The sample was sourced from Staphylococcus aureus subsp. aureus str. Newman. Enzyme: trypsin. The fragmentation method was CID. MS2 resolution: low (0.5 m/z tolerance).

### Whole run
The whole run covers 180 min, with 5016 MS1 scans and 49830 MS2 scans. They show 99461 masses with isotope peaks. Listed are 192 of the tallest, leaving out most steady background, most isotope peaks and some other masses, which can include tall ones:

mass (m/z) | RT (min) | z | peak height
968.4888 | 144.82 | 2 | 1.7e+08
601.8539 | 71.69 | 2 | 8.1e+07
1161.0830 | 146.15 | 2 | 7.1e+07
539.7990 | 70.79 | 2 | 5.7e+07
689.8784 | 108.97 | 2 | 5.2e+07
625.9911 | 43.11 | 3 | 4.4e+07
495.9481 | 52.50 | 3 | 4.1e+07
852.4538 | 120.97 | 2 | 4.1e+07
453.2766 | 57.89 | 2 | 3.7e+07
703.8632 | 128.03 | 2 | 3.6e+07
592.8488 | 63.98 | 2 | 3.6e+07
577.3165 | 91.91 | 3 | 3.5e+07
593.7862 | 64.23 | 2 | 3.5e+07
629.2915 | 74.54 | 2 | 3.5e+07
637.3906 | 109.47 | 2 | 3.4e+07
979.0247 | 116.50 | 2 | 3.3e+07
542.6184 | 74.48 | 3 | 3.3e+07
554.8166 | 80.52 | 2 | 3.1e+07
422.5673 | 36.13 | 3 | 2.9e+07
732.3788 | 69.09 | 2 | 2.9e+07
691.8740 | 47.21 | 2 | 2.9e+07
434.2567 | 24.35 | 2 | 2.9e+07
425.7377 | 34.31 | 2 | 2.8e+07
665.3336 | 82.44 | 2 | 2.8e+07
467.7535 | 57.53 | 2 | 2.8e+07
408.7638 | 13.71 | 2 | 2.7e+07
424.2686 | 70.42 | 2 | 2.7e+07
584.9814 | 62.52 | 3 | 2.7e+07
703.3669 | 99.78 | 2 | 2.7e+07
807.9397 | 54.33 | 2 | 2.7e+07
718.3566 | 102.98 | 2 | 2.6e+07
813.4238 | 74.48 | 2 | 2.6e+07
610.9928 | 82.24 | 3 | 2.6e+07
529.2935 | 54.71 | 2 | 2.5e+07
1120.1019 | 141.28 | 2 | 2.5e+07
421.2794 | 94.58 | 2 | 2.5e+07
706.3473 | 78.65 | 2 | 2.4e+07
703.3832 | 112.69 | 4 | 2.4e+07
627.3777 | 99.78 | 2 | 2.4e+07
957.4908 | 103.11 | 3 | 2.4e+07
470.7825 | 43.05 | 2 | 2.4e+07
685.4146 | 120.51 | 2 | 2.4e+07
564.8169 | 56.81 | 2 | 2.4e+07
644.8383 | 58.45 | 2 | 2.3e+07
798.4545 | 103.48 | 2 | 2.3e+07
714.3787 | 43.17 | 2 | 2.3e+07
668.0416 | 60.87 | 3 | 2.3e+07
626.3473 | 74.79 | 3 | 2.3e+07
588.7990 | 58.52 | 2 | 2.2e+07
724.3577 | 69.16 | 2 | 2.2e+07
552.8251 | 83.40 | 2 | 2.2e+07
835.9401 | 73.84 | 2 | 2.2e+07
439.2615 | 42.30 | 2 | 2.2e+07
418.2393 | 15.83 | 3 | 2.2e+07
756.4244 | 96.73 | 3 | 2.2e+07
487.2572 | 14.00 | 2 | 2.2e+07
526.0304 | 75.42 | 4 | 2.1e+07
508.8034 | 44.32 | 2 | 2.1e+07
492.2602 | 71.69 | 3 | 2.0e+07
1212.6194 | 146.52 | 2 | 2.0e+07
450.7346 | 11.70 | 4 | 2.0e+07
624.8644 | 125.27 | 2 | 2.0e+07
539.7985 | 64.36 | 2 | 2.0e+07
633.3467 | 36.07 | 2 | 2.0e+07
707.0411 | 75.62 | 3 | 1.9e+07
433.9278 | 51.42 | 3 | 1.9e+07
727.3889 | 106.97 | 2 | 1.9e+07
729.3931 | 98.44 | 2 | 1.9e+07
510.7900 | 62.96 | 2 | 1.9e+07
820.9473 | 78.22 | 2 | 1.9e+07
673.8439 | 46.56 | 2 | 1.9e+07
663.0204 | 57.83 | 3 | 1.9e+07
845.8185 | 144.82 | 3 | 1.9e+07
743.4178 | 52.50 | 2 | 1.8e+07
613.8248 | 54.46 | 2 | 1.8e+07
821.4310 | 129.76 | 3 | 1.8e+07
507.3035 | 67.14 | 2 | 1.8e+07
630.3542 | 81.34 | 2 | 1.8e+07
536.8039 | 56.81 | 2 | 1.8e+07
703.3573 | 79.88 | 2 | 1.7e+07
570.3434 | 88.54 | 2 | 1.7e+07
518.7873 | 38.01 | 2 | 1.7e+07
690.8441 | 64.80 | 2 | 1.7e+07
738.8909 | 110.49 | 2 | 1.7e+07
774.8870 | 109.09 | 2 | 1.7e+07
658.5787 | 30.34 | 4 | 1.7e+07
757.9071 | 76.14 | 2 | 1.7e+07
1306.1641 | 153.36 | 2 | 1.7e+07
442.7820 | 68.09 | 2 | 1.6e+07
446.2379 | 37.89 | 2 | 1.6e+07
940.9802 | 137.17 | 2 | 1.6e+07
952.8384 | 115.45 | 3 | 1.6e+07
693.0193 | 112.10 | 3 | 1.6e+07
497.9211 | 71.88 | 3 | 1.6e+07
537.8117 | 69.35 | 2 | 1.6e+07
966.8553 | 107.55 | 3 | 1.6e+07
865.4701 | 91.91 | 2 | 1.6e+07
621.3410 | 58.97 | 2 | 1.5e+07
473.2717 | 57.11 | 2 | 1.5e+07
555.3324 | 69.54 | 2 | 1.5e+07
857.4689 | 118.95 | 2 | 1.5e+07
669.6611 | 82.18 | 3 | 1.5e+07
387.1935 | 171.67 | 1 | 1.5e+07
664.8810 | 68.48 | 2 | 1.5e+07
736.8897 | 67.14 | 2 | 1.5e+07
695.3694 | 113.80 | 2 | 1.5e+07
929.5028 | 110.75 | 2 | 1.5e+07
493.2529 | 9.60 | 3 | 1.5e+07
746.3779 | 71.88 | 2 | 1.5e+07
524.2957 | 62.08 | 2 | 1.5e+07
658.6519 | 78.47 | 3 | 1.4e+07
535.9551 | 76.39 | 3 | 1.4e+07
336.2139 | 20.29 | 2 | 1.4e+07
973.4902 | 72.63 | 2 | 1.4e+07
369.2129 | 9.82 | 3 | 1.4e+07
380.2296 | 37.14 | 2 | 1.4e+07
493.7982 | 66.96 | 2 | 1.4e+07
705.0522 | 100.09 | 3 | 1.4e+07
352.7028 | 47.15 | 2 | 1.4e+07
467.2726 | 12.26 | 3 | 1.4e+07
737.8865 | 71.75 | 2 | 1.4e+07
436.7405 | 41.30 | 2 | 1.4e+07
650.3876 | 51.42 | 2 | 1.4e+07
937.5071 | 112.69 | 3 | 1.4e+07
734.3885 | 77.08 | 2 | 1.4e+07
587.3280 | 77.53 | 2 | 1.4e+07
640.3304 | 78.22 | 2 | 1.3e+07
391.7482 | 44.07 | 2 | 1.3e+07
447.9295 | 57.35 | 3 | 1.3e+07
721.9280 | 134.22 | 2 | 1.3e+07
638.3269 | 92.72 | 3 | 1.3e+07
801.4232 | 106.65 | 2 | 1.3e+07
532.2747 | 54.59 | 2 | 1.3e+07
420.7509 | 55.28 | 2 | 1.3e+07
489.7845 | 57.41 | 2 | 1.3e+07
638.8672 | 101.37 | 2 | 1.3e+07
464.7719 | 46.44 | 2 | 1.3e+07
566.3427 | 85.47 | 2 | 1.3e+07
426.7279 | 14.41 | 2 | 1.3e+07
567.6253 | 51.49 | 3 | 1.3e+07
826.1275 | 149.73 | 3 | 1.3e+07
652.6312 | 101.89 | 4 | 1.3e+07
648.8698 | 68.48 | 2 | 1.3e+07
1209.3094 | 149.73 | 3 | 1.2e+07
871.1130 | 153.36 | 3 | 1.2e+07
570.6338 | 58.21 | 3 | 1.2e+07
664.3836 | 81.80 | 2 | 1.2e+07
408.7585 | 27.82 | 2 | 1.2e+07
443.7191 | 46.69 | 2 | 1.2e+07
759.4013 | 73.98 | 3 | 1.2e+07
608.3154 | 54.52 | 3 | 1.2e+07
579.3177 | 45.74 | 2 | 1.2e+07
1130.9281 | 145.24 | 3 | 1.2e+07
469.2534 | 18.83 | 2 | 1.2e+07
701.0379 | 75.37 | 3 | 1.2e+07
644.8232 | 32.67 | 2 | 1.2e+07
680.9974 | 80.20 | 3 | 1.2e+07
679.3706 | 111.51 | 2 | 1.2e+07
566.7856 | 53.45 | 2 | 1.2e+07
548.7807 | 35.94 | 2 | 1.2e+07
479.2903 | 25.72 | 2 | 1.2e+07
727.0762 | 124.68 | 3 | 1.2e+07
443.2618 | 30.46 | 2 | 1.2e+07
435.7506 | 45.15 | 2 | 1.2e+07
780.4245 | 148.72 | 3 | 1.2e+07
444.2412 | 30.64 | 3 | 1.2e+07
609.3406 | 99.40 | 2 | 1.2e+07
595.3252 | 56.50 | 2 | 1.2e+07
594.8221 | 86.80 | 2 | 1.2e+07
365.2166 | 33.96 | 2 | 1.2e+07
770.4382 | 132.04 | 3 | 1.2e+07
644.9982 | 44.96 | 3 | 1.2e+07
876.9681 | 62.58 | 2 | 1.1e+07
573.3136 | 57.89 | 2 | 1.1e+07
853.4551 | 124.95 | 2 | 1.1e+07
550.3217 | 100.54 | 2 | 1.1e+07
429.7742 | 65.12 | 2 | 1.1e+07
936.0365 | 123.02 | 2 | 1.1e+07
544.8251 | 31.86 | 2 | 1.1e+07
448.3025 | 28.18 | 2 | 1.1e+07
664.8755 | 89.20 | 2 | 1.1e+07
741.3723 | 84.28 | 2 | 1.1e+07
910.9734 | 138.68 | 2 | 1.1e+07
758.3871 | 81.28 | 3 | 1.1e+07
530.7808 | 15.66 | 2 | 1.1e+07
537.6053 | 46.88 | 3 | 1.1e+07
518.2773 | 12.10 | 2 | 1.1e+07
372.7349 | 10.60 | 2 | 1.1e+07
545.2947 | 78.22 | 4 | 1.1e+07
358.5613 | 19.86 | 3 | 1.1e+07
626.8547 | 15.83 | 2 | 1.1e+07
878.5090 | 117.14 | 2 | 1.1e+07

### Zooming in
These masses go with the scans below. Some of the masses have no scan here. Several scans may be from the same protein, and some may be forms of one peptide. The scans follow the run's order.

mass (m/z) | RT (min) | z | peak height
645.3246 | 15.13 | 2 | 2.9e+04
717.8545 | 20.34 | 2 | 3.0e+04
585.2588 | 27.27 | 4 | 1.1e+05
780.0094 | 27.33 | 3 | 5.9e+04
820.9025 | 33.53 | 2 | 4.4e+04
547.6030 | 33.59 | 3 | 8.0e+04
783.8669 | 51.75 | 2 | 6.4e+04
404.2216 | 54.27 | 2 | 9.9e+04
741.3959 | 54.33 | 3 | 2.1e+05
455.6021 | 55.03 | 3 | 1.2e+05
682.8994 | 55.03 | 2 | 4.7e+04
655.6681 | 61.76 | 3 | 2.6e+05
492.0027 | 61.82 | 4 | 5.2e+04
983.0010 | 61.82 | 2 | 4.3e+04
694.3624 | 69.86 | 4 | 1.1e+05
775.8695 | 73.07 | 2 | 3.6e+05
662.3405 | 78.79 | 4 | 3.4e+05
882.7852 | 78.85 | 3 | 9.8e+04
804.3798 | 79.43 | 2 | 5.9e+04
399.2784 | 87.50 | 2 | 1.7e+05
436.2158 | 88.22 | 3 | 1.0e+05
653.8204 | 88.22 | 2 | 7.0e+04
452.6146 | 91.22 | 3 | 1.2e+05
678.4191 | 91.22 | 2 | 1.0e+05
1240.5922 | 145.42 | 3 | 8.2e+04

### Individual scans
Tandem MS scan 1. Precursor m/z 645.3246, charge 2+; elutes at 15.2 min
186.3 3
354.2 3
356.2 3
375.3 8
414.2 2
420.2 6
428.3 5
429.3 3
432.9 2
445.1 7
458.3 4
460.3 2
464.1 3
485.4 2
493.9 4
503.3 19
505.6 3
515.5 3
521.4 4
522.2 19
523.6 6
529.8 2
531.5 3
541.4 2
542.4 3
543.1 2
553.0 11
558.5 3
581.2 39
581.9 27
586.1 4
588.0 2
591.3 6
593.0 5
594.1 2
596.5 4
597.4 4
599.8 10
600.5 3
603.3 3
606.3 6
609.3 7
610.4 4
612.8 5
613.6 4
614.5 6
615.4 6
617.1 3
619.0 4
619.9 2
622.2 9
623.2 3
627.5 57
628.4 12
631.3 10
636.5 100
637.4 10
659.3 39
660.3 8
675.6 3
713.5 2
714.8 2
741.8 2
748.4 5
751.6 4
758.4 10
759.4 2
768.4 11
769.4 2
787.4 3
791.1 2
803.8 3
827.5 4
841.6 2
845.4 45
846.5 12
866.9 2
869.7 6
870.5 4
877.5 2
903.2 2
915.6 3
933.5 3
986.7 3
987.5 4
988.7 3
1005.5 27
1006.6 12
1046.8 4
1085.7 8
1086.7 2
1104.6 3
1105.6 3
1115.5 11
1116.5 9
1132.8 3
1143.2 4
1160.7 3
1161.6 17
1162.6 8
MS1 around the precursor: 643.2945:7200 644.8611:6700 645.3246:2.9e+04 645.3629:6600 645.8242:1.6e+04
Assigned peaks: precursor-H2O++ at 636.5, y7 at 845.4, y5 at 659.3, y10++ at 581.2, y8 at 1005.5, y4 at 522.2, y8++ at 503.3, y10 at 1161.6, y8 isotope at 1006.6, y7 isotope at 846.5, y9++ at 553.0, b10 at 1115.5, b7 at 768.4, y6 at 758.4, b6 at 631.3, b10 isotope at 1116.5, y10 isotope at 1162.6, y5 isotope at 660.3, y3 at 375.3, b4-NH3 at 428.3, y7-H2O at 827.5, y8-H2O at 987.5, y8-H2O isotope at 988.7, b2 at 186.3, y9 at 1104.6, y6 isotope at 759.4, b7 isotope at 769.4
Candidates, best first:
* KGVC(cam)SVHFAER: 99%

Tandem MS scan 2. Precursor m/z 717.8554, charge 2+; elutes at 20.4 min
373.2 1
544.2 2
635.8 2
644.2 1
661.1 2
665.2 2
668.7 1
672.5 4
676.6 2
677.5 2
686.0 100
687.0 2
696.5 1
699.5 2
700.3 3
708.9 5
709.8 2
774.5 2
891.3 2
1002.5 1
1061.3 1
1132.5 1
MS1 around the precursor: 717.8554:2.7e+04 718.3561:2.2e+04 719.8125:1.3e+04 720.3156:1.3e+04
Assigned peaks: precursor-H2O++ at 708.9, y6 at 774.5, y4 at 544.2, b7 at 891.3, b9 at 1132.5
Candidates, best first:
* M(ox)REVETELQQR: 90%

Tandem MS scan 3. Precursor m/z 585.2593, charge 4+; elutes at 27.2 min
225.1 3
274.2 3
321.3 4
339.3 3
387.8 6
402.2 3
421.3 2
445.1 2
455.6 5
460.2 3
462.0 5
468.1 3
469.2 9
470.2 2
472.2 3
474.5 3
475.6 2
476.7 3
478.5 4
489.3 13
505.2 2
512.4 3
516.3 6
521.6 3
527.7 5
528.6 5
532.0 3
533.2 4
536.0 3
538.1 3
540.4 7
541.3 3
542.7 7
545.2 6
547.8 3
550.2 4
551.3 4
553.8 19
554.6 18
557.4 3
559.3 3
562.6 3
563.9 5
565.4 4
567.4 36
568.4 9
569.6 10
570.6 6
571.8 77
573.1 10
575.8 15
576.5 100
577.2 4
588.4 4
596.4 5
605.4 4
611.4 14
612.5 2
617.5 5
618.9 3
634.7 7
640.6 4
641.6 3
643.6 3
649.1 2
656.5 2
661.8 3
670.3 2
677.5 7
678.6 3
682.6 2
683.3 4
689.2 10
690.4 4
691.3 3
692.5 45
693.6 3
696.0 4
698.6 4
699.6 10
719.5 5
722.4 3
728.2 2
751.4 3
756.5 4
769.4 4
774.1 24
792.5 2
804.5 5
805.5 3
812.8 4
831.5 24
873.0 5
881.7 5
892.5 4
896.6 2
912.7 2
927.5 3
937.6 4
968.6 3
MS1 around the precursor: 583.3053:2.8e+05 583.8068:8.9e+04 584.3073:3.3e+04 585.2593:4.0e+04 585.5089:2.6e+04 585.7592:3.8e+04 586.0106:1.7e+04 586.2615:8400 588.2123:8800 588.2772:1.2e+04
Assigned peaks: y5 at 576.5, b12++ at 692.5, b13++ at 774.1, b14++ at 831.5, y4 at 489.3, y18-H2O+++ at 699.6, b18+++ at 689.2, y6 at 677.5, y3 at 402.2, y6 isotope at 678.6, b2 at 225.1, y2 at 274.2, y7 at 792.5
Candidates, best first:
* SHGYEHHGFTTEYDTSSQVR: 99%

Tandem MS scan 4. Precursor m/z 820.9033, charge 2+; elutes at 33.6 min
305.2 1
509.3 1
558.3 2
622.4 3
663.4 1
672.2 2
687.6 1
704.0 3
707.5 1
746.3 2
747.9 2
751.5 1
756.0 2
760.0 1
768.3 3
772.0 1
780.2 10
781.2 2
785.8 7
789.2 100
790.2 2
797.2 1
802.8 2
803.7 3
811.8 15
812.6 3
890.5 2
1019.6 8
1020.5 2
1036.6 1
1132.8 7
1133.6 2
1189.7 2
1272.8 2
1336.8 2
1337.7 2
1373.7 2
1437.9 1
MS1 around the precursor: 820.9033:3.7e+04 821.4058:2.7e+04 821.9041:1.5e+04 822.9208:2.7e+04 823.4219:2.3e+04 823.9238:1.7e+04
Assigned peaks: precursor-H2O++ at 811.8, b9 at 1132.8, y13++ at 785.8, y6 at 622.4, y12++ at 704.0, b9 isotope at 1133.6, b11 at 1336.8, b13++ at 747.9, b10 at 1189.7, b11 isotope at 1337.7
Candidates, best first:
* AYLQEREELGM(ox)TGK: 99%

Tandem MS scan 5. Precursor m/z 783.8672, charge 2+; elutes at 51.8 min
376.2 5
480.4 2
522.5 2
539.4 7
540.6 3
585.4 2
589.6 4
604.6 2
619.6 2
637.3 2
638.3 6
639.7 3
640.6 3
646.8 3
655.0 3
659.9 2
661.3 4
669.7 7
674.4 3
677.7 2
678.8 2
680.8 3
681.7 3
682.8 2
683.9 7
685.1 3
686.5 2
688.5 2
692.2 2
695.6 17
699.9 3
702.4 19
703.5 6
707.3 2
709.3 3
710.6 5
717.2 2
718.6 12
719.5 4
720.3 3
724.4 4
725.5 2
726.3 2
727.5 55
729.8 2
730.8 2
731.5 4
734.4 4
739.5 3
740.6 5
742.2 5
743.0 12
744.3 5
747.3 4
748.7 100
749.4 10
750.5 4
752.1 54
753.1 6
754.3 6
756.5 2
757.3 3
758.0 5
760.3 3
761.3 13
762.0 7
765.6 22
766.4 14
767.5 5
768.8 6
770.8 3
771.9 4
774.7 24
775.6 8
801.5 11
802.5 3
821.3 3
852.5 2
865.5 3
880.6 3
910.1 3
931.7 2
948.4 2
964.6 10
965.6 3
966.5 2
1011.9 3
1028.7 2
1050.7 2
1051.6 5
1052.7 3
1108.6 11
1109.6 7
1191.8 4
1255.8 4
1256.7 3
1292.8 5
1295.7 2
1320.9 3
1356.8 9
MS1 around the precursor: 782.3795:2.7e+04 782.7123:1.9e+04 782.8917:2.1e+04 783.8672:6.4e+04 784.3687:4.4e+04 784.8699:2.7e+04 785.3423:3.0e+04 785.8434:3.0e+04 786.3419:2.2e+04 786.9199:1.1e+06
Assigned peaks: y12++ at 727.5, y5 at 702.4, y12-H2O++ at 718.6, y9 at 1108.6, y6 at 801.5, y7 at 964.6, y11 at 1356.8, y9 isotope at 1109.6, y4 at 539.4, y5 isotope at 703.5, y8 at 1051.6, y3 at 376.2, b10 at 1191.8, y6 isotope at 802.5, y8 isotope at 1052.7, y7 isotope at 965.6, b8 at 865.5, b6-H2O at 585.4, b9 at 1028.7
Candidates, best first:
* IPTM(ox)GSYVYYSNR: 99%

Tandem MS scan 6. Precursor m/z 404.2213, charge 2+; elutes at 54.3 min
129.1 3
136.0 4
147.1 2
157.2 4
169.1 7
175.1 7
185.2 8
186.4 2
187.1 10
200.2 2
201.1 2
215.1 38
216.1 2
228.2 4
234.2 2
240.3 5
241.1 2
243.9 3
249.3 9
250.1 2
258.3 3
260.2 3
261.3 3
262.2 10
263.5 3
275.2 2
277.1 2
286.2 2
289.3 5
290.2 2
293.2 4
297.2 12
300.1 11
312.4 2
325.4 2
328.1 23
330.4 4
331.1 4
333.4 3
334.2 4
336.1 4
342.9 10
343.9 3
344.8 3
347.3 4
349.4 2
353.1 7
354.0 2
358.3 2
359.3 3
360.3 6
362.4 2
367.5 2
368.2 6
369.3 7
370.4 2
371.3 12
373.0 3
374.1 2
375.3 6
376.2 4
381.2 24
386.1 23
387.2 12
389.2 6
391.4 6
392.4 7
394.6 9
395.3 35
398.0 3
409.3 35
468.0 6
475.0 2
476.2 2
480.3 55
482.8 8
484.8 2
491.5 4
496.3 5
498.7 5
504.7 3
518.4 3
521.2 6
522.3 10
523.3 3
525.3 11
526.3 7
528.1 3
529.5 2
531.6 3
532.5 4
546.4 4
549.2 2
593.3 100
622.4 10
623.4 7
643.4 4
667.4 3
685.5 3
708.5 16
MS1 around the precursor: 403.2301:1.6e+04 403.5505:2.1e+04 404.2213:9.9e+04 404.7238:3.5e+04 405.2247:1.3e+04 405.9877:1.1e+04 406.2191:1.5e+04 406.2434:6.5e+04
Assigned peaks: y5 at 593.3, y4 at 480.3, b2 at 215.1, precursor-H2O++ at 395.3, y3 at 409.3, b4-H2O at 381.2, b3 at 328.1, y6 at 708.5, a4 at 371.3, y5++ at 297.2, a3 at 300.1, a2 at 187.1, y2 at 262.2, y1 at 175.1, b5 at 546.4
Candidates, best first:
* VDLAFSR: 99%

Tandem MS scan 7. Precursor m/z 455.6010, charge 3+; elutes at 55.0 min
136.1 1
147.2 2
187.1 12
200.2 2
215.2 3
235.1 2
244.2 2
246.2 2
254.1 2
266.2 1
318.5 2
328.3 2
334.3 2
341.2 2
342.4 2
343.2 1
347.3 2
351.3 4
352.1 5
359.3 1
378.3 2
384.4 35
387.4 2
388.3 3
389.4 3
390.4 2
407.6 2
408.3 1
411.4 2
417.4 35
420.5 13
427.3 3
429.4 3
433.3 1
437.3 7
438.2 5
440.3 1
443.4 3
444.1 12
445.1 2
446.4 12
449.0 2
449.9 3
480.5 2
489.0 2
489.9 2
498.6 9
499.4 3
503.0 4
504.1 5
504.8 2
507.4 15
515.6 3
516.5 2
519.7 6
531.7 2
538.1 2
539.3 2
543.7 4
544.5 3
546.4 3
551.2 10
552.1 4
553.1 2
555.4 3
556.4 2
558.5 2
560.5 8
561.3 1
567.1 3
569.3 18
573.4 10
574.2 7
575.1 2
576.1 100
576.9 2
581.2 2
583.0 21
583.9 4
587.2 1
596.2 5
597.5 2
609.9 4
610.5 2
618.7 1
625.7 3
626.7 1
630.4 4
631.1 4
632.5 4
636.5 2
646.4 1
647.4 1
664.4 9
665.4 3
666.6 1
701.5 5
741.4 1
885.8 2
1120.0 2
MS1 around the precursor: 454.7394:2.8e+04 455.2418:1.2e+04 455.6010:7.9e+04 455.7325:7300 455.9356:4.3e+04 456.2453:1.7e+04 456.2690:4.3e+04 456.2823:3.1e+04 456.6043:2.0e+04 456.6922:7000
Assigned peaks: y10++ at 576.1, y11+++ at 417.4, y10+++ at 384.4, y9++ at 507.4, a2 at 187.1, b5 at 551.2, y5 at 573.4, y9-H2O++ or y9-NH3++ at 498.6, b6 at 664.4, b10++ at 560.5, y6 at 701.5, b3 at 352.1, b11++ at 609.9, b5 isotope at 552.1, y6++ at 351.3, b6 isotope at 665.4, b2 at 215.2, y8++ at 443.4, y5-H2O at 555.4, y1 at 147.2, y3-H2O at 341.2, y2 at 246.2
Candidates, best first:
* DVHQAIKDVLVK: 99%

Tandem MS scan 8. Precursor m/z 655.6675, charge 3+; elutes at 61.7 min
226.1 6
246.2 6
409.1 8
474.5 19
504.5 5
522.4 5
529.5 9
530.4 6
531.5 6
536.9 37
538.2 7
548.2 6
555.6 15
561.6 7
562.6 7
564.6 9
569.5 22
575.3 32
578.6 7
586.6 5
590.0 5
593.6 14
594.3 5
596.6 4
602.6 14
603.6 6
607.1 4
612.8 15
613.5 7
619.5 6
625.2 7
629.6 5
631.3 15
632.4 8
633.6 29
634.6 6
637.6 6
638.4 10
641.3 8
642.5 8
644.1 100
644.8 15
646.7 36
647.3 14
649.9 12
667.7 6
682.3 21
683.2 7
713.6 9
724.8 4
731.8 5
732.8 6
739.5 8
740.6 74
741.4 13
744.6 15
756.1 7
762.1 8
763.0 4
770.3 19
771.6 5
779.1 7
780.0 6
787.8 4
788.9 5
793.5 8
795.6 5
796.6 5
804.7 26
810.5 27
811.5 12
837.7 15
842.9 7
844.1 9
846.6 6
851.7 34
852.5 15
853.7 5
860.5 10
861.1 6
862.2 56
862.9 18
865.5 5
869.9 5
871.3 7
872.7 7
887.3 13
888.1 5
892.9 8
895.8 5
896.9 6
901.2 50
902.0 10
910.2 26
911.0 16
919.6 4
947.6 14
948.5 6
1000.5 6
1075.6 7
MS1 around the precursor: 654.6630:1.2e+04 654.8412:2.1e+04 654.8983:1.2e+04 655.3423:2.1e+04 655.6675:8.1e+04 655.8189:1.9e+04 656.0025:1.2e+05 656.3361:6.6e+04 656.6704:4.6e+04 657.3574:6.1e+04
Assigned peaks: y11++ at 740.6, y13++ at 862.2, b14-H2O++ at 901.2, y12+++ at 536.9, b13-H2O++ at 851.7, y13+++ at 575.3, y6 at 810.5, y12++ at 804.7, b14++ at 910.2, y5 at 682.3, y7++ at 474.5, y14+++ at 612.8, b5-H2O at 631.3, y9++ at 602.6, y7 at 947.6, y6 isotope at 811.5, precursor-H2O+++ at 649.9, b13++ at 860.5, b10++ at 642.5, y3 at 409.1, y8 at 1075.6, y5 isotope at 683.2, y2 at 246.2, y7 isotope at 948.5, y4 at 522.4
Candidates, best first:
* ELDKYLQQHQC(cam)LYVK: 99%

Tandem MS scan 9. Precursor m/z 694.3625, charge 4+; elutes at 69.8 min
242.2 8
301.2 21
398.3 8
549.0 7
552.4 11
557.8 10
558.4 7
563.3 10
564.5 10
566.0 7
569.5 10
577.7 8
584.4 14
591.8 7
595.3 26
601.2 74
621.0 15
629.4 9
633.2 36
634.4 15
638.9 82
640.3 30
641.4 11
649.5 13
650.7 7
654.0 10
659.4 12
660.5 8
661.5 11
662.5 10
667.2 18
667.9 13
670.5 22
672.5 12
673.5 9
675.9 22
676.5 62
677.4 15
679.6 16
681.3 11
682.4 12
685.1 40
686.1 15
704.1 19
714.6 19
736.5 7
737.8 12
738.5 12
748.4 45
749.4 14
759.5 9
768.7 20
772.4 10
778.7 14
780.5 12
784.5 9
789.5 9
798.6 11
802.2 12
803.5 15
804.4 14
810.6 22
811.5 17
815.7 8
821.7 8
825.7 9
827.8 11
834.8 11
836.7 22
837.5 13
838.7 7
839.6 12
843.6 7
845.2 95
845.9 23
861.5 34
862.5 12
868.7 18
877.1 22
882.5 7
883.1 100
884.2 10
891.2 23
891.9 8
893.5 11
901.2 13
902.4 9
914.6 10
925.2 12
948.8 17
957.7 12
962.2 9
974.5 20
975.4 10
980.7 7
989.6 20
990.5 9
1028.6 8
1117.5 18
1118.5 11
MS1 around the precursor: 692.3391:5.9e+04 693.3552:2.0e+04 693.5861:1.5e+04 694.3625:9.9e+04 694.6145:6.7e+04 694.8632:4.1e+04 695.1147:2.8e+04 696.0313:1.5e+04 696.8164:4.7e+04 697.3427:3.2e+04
Assigned peaks: y23+++ at 883.1, y22+++ at 845.2, b16+++ at 638.9, b15+++ at 601.2, b17+++ at 676.5, y7 at 748.4, y12++ at 685.1, y8 at 861.5, b6 at 670.5, b14++ at 836.7, y9 at 974.5, b12++ at 704.1, y15++ at 868.7, y6 at 634.4, y7 isotope at 749.4, b15++ at 901.2, y16++ at 925.2, b16++ at 957.7, y8 isotope at 862.5, b7 at 798.6, y9 isotope at 975.4, y5 at 563.3, b2 at 242.2, y21+++ at 821.7, y8-H2O at 843.6
Candidates, best first:
* KIAELDKQIDHDQHELLNASELSK: 99%

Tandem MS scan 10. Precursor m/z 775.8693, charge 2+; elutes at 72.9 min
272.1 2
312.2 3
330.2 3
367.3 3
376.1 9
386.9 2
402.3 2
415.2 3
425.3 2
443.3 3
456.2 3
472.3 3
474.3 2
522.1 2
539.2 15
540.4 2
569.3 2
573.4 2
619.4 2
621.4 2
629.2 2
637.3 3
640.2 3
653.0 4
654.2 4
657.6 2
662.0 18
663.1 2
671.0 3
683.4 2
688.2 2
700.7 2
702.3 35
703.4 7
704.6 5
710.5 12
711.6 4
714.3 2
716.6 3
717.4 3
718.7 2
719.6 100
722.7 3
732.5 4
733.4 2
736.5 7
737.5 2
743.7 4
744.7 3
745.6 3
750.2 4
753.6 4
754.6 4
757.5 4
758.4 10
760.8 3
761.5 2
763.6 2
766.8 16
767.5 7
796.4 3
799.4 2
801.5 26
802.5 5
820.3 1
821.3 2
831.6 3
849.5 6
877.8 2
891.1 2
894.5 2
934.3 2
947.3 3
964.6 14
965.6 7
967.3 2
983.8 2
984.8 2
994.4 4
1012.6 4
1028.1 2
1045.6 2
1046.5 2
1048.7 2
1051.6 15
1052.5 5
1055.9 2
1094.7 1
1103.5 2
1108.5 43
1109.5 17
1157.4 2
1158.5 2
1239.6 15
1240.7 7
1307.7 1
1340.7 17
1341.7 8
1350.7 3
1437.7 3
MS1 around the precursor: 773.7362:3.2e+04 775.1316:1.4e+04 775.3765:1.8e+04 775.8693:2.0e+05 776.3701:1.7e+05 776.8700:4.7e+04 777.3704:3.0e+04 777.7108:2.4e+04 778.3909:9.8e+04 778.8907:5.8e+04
Relative to scan 5, the neutral mass is about 16.00 Da lighter. Recurring here: scan 5's y3, y4, y5, y6, y7, y8 and y9. Shifted by that mass, divided by the ion's charge: that scan's b8 to 849.5, b9 to 1012.6, y11 to 1340.7, y12++ to 719.6.
Assigned peaks: y12++ at 719.6, y9 at 1108.5, y5 at 702.3, y6 at 801.5, y11-H2O++ at 662.0, y9 isotope at 1109.5, y11 at 1340.7, precursor-H2O++ at 766.8, y8 at 1051.6, y10 at 1239.6, y4 at 539.2, y7 at 964.6, y12-H2O++ at 710.5, y3 at 376.1, y11 isotope at 1341.7, y10 isotope at 1240.7, y5 isotope at 703.4, y7 isotope at 965.6, b8 at 849.5, y8 isotope at 1052.5, y6 isotope at 802.5, b9-H2O at 994.4, b9 at 1012.6, b7-H2O at 732.5, y11++ at 671.0, y12 at 1437.7, b3 at 312.2, a4 at 415.2, b8-H2O at 831.6, b4 at 443.3, a5 at 472.3, y2-NH3 at 272.1, b6-H2O at 569.3, b4-H2O at 425.3, b7-H2O isotope at 733.4
Candidates, best first:
* IPTMGSYVYYSNR: 99%

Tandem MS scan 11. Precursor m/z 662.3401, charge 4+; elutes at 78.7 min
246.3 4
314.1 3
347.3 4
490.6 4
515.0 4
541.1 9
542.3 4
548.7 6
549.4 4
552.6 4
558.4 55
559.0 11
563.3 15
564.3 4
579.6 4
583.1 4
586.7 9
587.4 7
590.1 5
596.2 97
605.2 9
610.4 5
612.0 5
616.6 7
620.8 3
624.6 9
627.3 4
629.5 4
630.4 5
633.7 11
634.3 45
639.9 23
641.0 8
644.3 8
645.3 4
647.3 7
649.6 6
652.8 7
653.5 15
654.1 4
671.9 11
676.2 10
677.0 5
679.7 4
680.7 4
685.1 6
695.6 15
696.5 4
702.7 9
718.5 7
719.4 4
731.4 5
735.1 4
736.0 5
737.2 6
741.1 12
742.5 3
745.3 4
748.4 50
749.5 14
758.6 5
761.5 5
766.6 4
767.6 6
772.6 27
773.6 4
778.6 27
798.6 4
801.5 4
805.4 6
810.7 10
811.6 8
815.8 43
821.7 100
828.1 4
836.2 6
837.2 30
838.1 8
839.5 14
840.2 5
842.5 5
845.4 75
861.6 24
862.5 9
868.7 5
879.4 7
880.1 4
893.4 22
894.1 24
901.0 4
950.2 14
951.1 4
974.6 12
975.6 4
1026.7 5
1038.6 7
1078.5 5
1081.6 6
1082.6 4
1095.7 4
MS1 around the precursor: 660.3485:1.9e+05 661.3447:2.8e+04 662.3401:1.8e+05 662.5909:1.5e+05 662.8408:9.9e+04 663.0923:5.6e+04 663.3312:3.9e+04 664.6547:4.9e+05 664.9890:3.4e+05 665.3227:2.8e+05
Relative to scan 9, the neutral mass is about 128.09 Da lighter. The peaks in common include scan 9's y5, y6, y7, y8, y9, y21+++ and y22+++. Moved by the same mass, divided by the ion's charge: scan 9's b12++ to 639.9 (b11++ here), b14++ to 772.6 (b13++ here), b15++ to 837.2 (b14++ here), b15+++ to 558.4 (b14+++ here), b16++ to 893.4 (b15++ here).
Assigned peaks: y21+++ at 821.7, b15+++ at 596.2, y22+++ at 845.4, b14+++ at 558.4, y7 at 748.4, y6 at 634.3, b14++ at 837.2, y20+++ at 778.6, b13++ at 772.6, y8 at 861.6, b11++ at 639.9, b15++ at 893.4, y5 at 563.3, b18+++ or b12-NH3++ at 695.6, b6-NH3 at 653.5, y7 isotope at 749.5, b16++ at 950.2, y19+++ at 741.1, y9 at 974.6, b17+++ at 671.9, y8 isotope at 862.5, y18+++ at 702.7, y14+++ at 541.1, b9 at 1026.7, y5 isotope at 564.3, y9 isotope at 975.6, y3 at 347.3, b3 at 314.1, y13++ at 742.5
Candidates, best first:
* IAELDKQIDHDQHELLNASELSK: 99%

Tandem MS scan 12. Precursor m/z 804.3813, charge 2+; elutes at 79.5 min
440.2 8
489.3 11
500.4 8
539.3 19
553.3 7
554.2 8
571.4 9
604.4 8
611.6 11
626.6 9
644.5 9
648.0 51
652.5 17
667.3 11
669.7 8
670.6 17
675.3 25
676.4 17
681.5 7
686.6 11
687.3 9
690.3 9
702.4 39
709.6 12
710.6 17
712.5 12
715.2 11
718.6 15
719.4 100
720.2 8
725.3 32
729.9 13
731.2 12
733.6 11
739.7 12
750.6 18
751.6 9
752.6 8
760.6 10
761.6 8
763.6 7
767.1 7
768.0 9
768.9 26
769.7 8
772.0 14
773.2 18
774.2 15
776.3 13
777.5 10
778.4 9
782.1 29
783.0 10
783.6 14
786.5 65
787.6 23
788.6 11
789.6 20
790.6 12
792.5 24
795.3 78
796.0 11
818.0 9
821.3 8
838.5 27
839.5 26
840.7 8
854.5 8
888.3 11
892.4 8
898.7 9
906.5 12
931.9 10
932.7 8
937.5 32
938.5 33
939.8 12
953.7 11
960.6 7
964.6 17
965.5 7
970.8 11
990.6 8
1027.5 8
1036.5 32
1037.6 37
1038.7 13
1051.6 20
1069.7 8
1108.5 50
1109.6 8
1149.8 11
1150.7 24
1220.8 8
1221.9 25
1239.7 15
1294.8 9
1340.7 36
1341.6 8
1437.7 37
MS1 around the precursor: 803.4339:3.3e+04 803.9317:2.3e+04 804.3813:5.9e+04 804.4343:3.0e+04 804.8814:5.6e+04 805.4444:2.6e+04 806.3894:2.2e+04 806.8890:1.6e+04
Against scan 10, the neutral mass is about 57.02 Da heavier. Shared peaks include scan 10's y5, y7, y8, y9, y10, y11, y12 and y12++. Shifted by that mass: that scan's b4 to 500.4, b8 to 906.5.
Assigned peaks: y12++ at 719.4, precursor-H2O++ at 795.3, y9 at 1108.5, y5 at 702.4, y12 at 1437.7, y11 at 1340.7, y8 at 1051.6, y4 or b5-H2O at 539.3, y7 at 964.6, y10 at 1239.7, b8 at 906.5, b4 at 500.4, y9 isotope at 1109.6, y11 isotope at 1341.6, y7 isotope at 965.5
Candidates, best first:
* (cam)-IPTMGSYVYYSNR: 80%

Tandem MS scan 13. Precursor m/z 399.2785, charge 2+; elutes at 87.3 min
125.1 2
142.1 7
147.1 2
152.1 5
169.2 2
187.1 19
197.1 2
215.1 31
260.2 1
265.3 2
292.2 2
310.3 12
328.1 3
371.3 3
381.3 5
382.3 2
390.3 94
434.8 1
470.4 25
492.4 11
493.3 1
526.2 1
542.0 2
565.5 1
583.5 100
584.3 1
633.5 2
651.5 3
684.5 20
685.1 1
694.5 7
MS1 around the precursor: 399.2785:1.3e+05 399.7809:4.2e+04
Assigned peaks: y5 at 583.5, precursor-H2O++ at 390.3, b2 at 215.1, y4 at 470.4, y6 at 684.5, a2 at 187.1, b3-H2O at 310.3, b6 at 651.5, b3 at 328.1, b2-H2O at 197.1, y5++ at 292.2, b6-H2O at 633.5, y1 at 147.1, y5 isotope at 584.3, y2 at 260.2
Candidates, best first:
* LTLPLLK: 75%

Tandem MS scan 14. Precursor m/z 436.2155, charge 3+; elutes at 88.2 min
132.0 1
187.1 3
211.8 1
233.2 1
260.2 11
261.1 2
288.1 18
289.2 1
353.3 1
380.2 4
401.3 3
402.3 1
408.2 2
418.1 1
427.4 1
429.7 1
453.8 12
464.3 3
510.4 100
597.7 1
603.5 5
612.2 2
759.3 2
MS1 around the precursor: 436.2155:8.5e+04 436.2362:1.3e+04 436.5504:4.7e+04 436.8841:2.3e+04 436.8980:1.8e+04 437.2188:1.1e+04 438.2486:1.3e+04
Assigned peaks: y8++ at 510.4, b2 at 288.1, y7++ at 453.8, a2 at 260.2, y9++ at 603.5, y6++ at 380.2, b3 at 401.3, y6 at 759.3, y5 at 612.2
Candidates, best first:
* TWLFFGDQHR: 99%

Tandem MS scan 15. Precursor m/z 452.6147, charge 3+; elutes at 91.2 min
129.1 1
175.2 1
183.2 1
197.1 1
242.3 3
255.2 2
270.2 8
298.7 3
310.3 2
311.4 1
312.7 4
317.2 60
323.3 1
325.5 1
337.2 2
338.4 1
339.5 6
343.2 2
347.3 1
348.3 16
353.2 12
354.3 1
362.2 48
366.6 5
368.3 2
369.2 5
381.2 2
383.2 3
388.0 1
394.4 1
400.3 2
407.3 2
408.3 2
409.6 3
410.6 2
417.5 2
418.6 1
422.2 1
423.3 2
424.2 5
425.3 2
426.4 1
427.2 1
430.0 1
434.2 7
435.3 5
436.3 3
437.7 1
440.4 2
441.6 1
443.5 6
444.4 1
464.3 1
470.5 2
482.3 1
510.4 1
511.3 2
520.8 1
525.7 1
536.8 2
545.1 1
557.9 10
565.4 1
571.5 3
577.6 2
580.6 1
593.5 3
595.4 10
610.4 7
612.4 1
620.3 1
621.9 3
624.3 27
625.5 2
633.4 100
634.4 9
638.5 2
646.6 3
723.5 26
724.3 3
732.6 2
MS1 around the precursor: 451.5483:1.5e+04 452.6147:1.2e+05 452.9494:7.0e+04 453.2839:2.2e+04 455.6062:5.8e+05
Assigned peaks: y5 at 633.4, y5++ at 317.2, b7++ at 362.2, b6 at 624.3, b7 at 723.5, b7-H2O++ at 353.2, y10++ at 557.9, y5 isotope at 634.4, b6++ at 312.7, y11++ at 621.9, b6 isotope at 625.5
Candidates, best first:
* IKPGDIVPIYLK: 99%

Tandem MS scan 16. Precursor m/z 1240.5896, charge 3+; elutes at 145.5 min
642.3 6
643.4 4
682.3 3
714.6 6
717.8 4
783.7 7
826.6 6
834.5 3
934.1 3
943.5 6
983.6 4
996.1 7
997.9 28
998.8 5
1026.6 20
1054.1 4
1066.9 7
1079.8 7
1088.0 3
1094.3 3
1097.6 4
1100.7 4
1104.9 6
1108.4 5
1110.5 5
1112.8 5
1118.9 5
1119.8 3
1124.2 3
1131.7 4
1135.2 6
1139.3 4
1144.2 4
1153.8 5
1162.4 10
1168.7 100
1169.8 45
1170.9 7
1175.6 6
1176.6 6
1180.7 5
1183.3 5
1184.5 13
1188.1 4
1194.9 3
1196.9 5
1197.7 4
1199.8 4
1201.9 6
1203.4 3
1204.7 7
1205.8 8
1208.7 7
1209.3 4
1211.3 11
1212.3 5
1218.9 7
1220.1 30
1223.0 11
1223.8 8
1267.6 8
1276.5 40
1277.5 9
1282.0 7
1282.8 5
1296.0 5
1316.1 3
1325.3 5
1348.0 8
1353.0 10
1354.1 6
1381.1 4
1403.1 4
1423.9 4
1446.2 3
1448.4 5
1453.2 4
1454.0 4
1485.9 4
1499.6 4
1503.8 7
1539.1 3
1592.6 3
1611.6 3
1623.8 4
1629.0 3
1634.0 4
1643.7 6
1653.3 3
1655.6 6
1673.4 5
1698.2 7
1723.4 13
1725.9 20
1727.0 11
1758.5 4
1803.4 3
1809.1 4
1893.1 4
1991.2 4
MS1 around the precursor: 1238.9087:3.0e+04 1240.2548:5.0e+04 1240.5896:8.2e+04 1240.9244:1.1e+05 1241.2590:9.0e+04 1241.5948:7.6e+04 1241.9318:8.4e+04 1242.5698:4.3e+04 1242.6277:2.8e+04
Assigned peaks: no ion series assigned
Candidates, best first: none found

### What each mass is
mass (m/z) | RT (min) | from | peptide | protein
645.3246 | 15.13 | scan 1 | KGVC(cam)SVHFAER | assimilatory sulfite reductase (NADPH) (A0A0H3KFA9)
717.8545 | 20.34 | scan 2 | M(ox)REVETELQQR | D-isomer specific 2-hydroxyacid dehydrogenase family protein (A0A0H3KDL7)
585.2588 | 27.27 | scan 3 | SHGYEHHGFTTEYDTSSQVR | femB
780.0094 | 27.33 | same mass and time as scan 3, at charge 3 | SHGYEHHGFTTEYDTSSQVR | femB
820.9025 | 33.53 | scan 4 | AYLQEREELGM(ox)TGK | assimilatory sulfite reductase (NADPH) (A0A0H3KFA9)
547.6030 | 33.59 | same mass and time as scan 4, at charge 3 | AYLQEREELGM(ox)TGK | assimilatory sulfite reductase (NADPH) (A0A0H3KFA9)
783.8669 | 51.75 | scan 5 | IPTM(ox)GSYVYYSNR | femB
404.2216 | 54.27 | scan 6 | VDLAFSR | assimilatory sulfite reductase (NADPH) (A0A0H3KFA9)
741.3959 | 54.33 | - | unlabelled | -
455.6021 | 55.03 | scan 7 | DVHQAIKDVLVK | assimilatory sulfite reductase (NADPH) (A0A0H3KFA9)
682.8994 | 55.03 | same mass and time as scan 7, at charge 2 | DVHQAIKDVLVK | assimilatory sulfite reductase (NADPH) (A0A0H3KFA9)
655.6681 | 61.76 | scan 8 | ELDKYLQQHQC(cam)LYVK | femB
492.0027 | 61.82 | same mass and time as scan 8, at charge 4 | ELDKYLQQHQC(cam)LYVK | femB
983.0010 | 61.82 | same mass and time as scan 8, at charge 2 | ELDKYLQQHQC(cam)LYVK | femB
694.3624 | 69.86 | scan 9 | KIAELDKQIDHDQHELLNASELSK | femB
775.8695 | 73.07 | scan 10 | IPTMGSYVYYSNR | femB
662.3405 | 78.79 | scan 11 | IAELDKQIDHDQHELLNASELSK | femB
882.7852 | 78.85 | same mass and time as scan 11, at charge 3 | IAELDKQIDHDQHELLNASELSK | femB
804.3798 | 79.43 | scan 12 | (cam)-IPTMGSYVYYSNR (uncertain) | femB, if the peptide is right
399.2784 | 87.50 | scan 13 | LTLPLLK (uncertain) | assimilatory sulfite reductase (NADPH) (A0A0H3KFA9), if the peptide is right
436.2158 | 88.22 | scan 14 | TWLFFGDQHR | assimilatory sulfite reductase (NADPH) (A0A0H3KFA9)
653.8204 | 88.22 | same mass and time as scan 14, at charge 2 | TWLFFGDQHR | assimilatory sulfite reductase (NADPH) (A0A0H3KFA9)
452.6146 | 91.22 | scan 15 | IKPGDIVPIYLK | assimilatory sulfite reductase (NADPH) (A0A0H3KFA9)
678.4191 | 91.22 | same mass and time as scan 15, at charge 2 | IKPGDIVPIYLK | assimilatory sulfite reductase (NADPH) (A0A0H3KFA9)
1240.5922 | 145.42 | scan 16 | unlabelled | -

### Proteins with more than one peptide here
- Scans 1, 4, 6, 7, 14 and 15: 6 peptides of assimilatory sulfite reductase (NADPH) (NWMN_2518, A0A0H3KFA9). These scans cover residues 445-467, 496-519, 541-547 and 588-599 of its 626 residues. Scan 13 may belong here too.
- Scans 3, 5, 8, 9, 10 and 11: 5 peptides of Aminoacyltransferase FemB (femB, P0A0A8). These scans cover residues 62-74, 92-106, 138-157 and 280-303 of its 419 residues. Scan 12 may belong here too.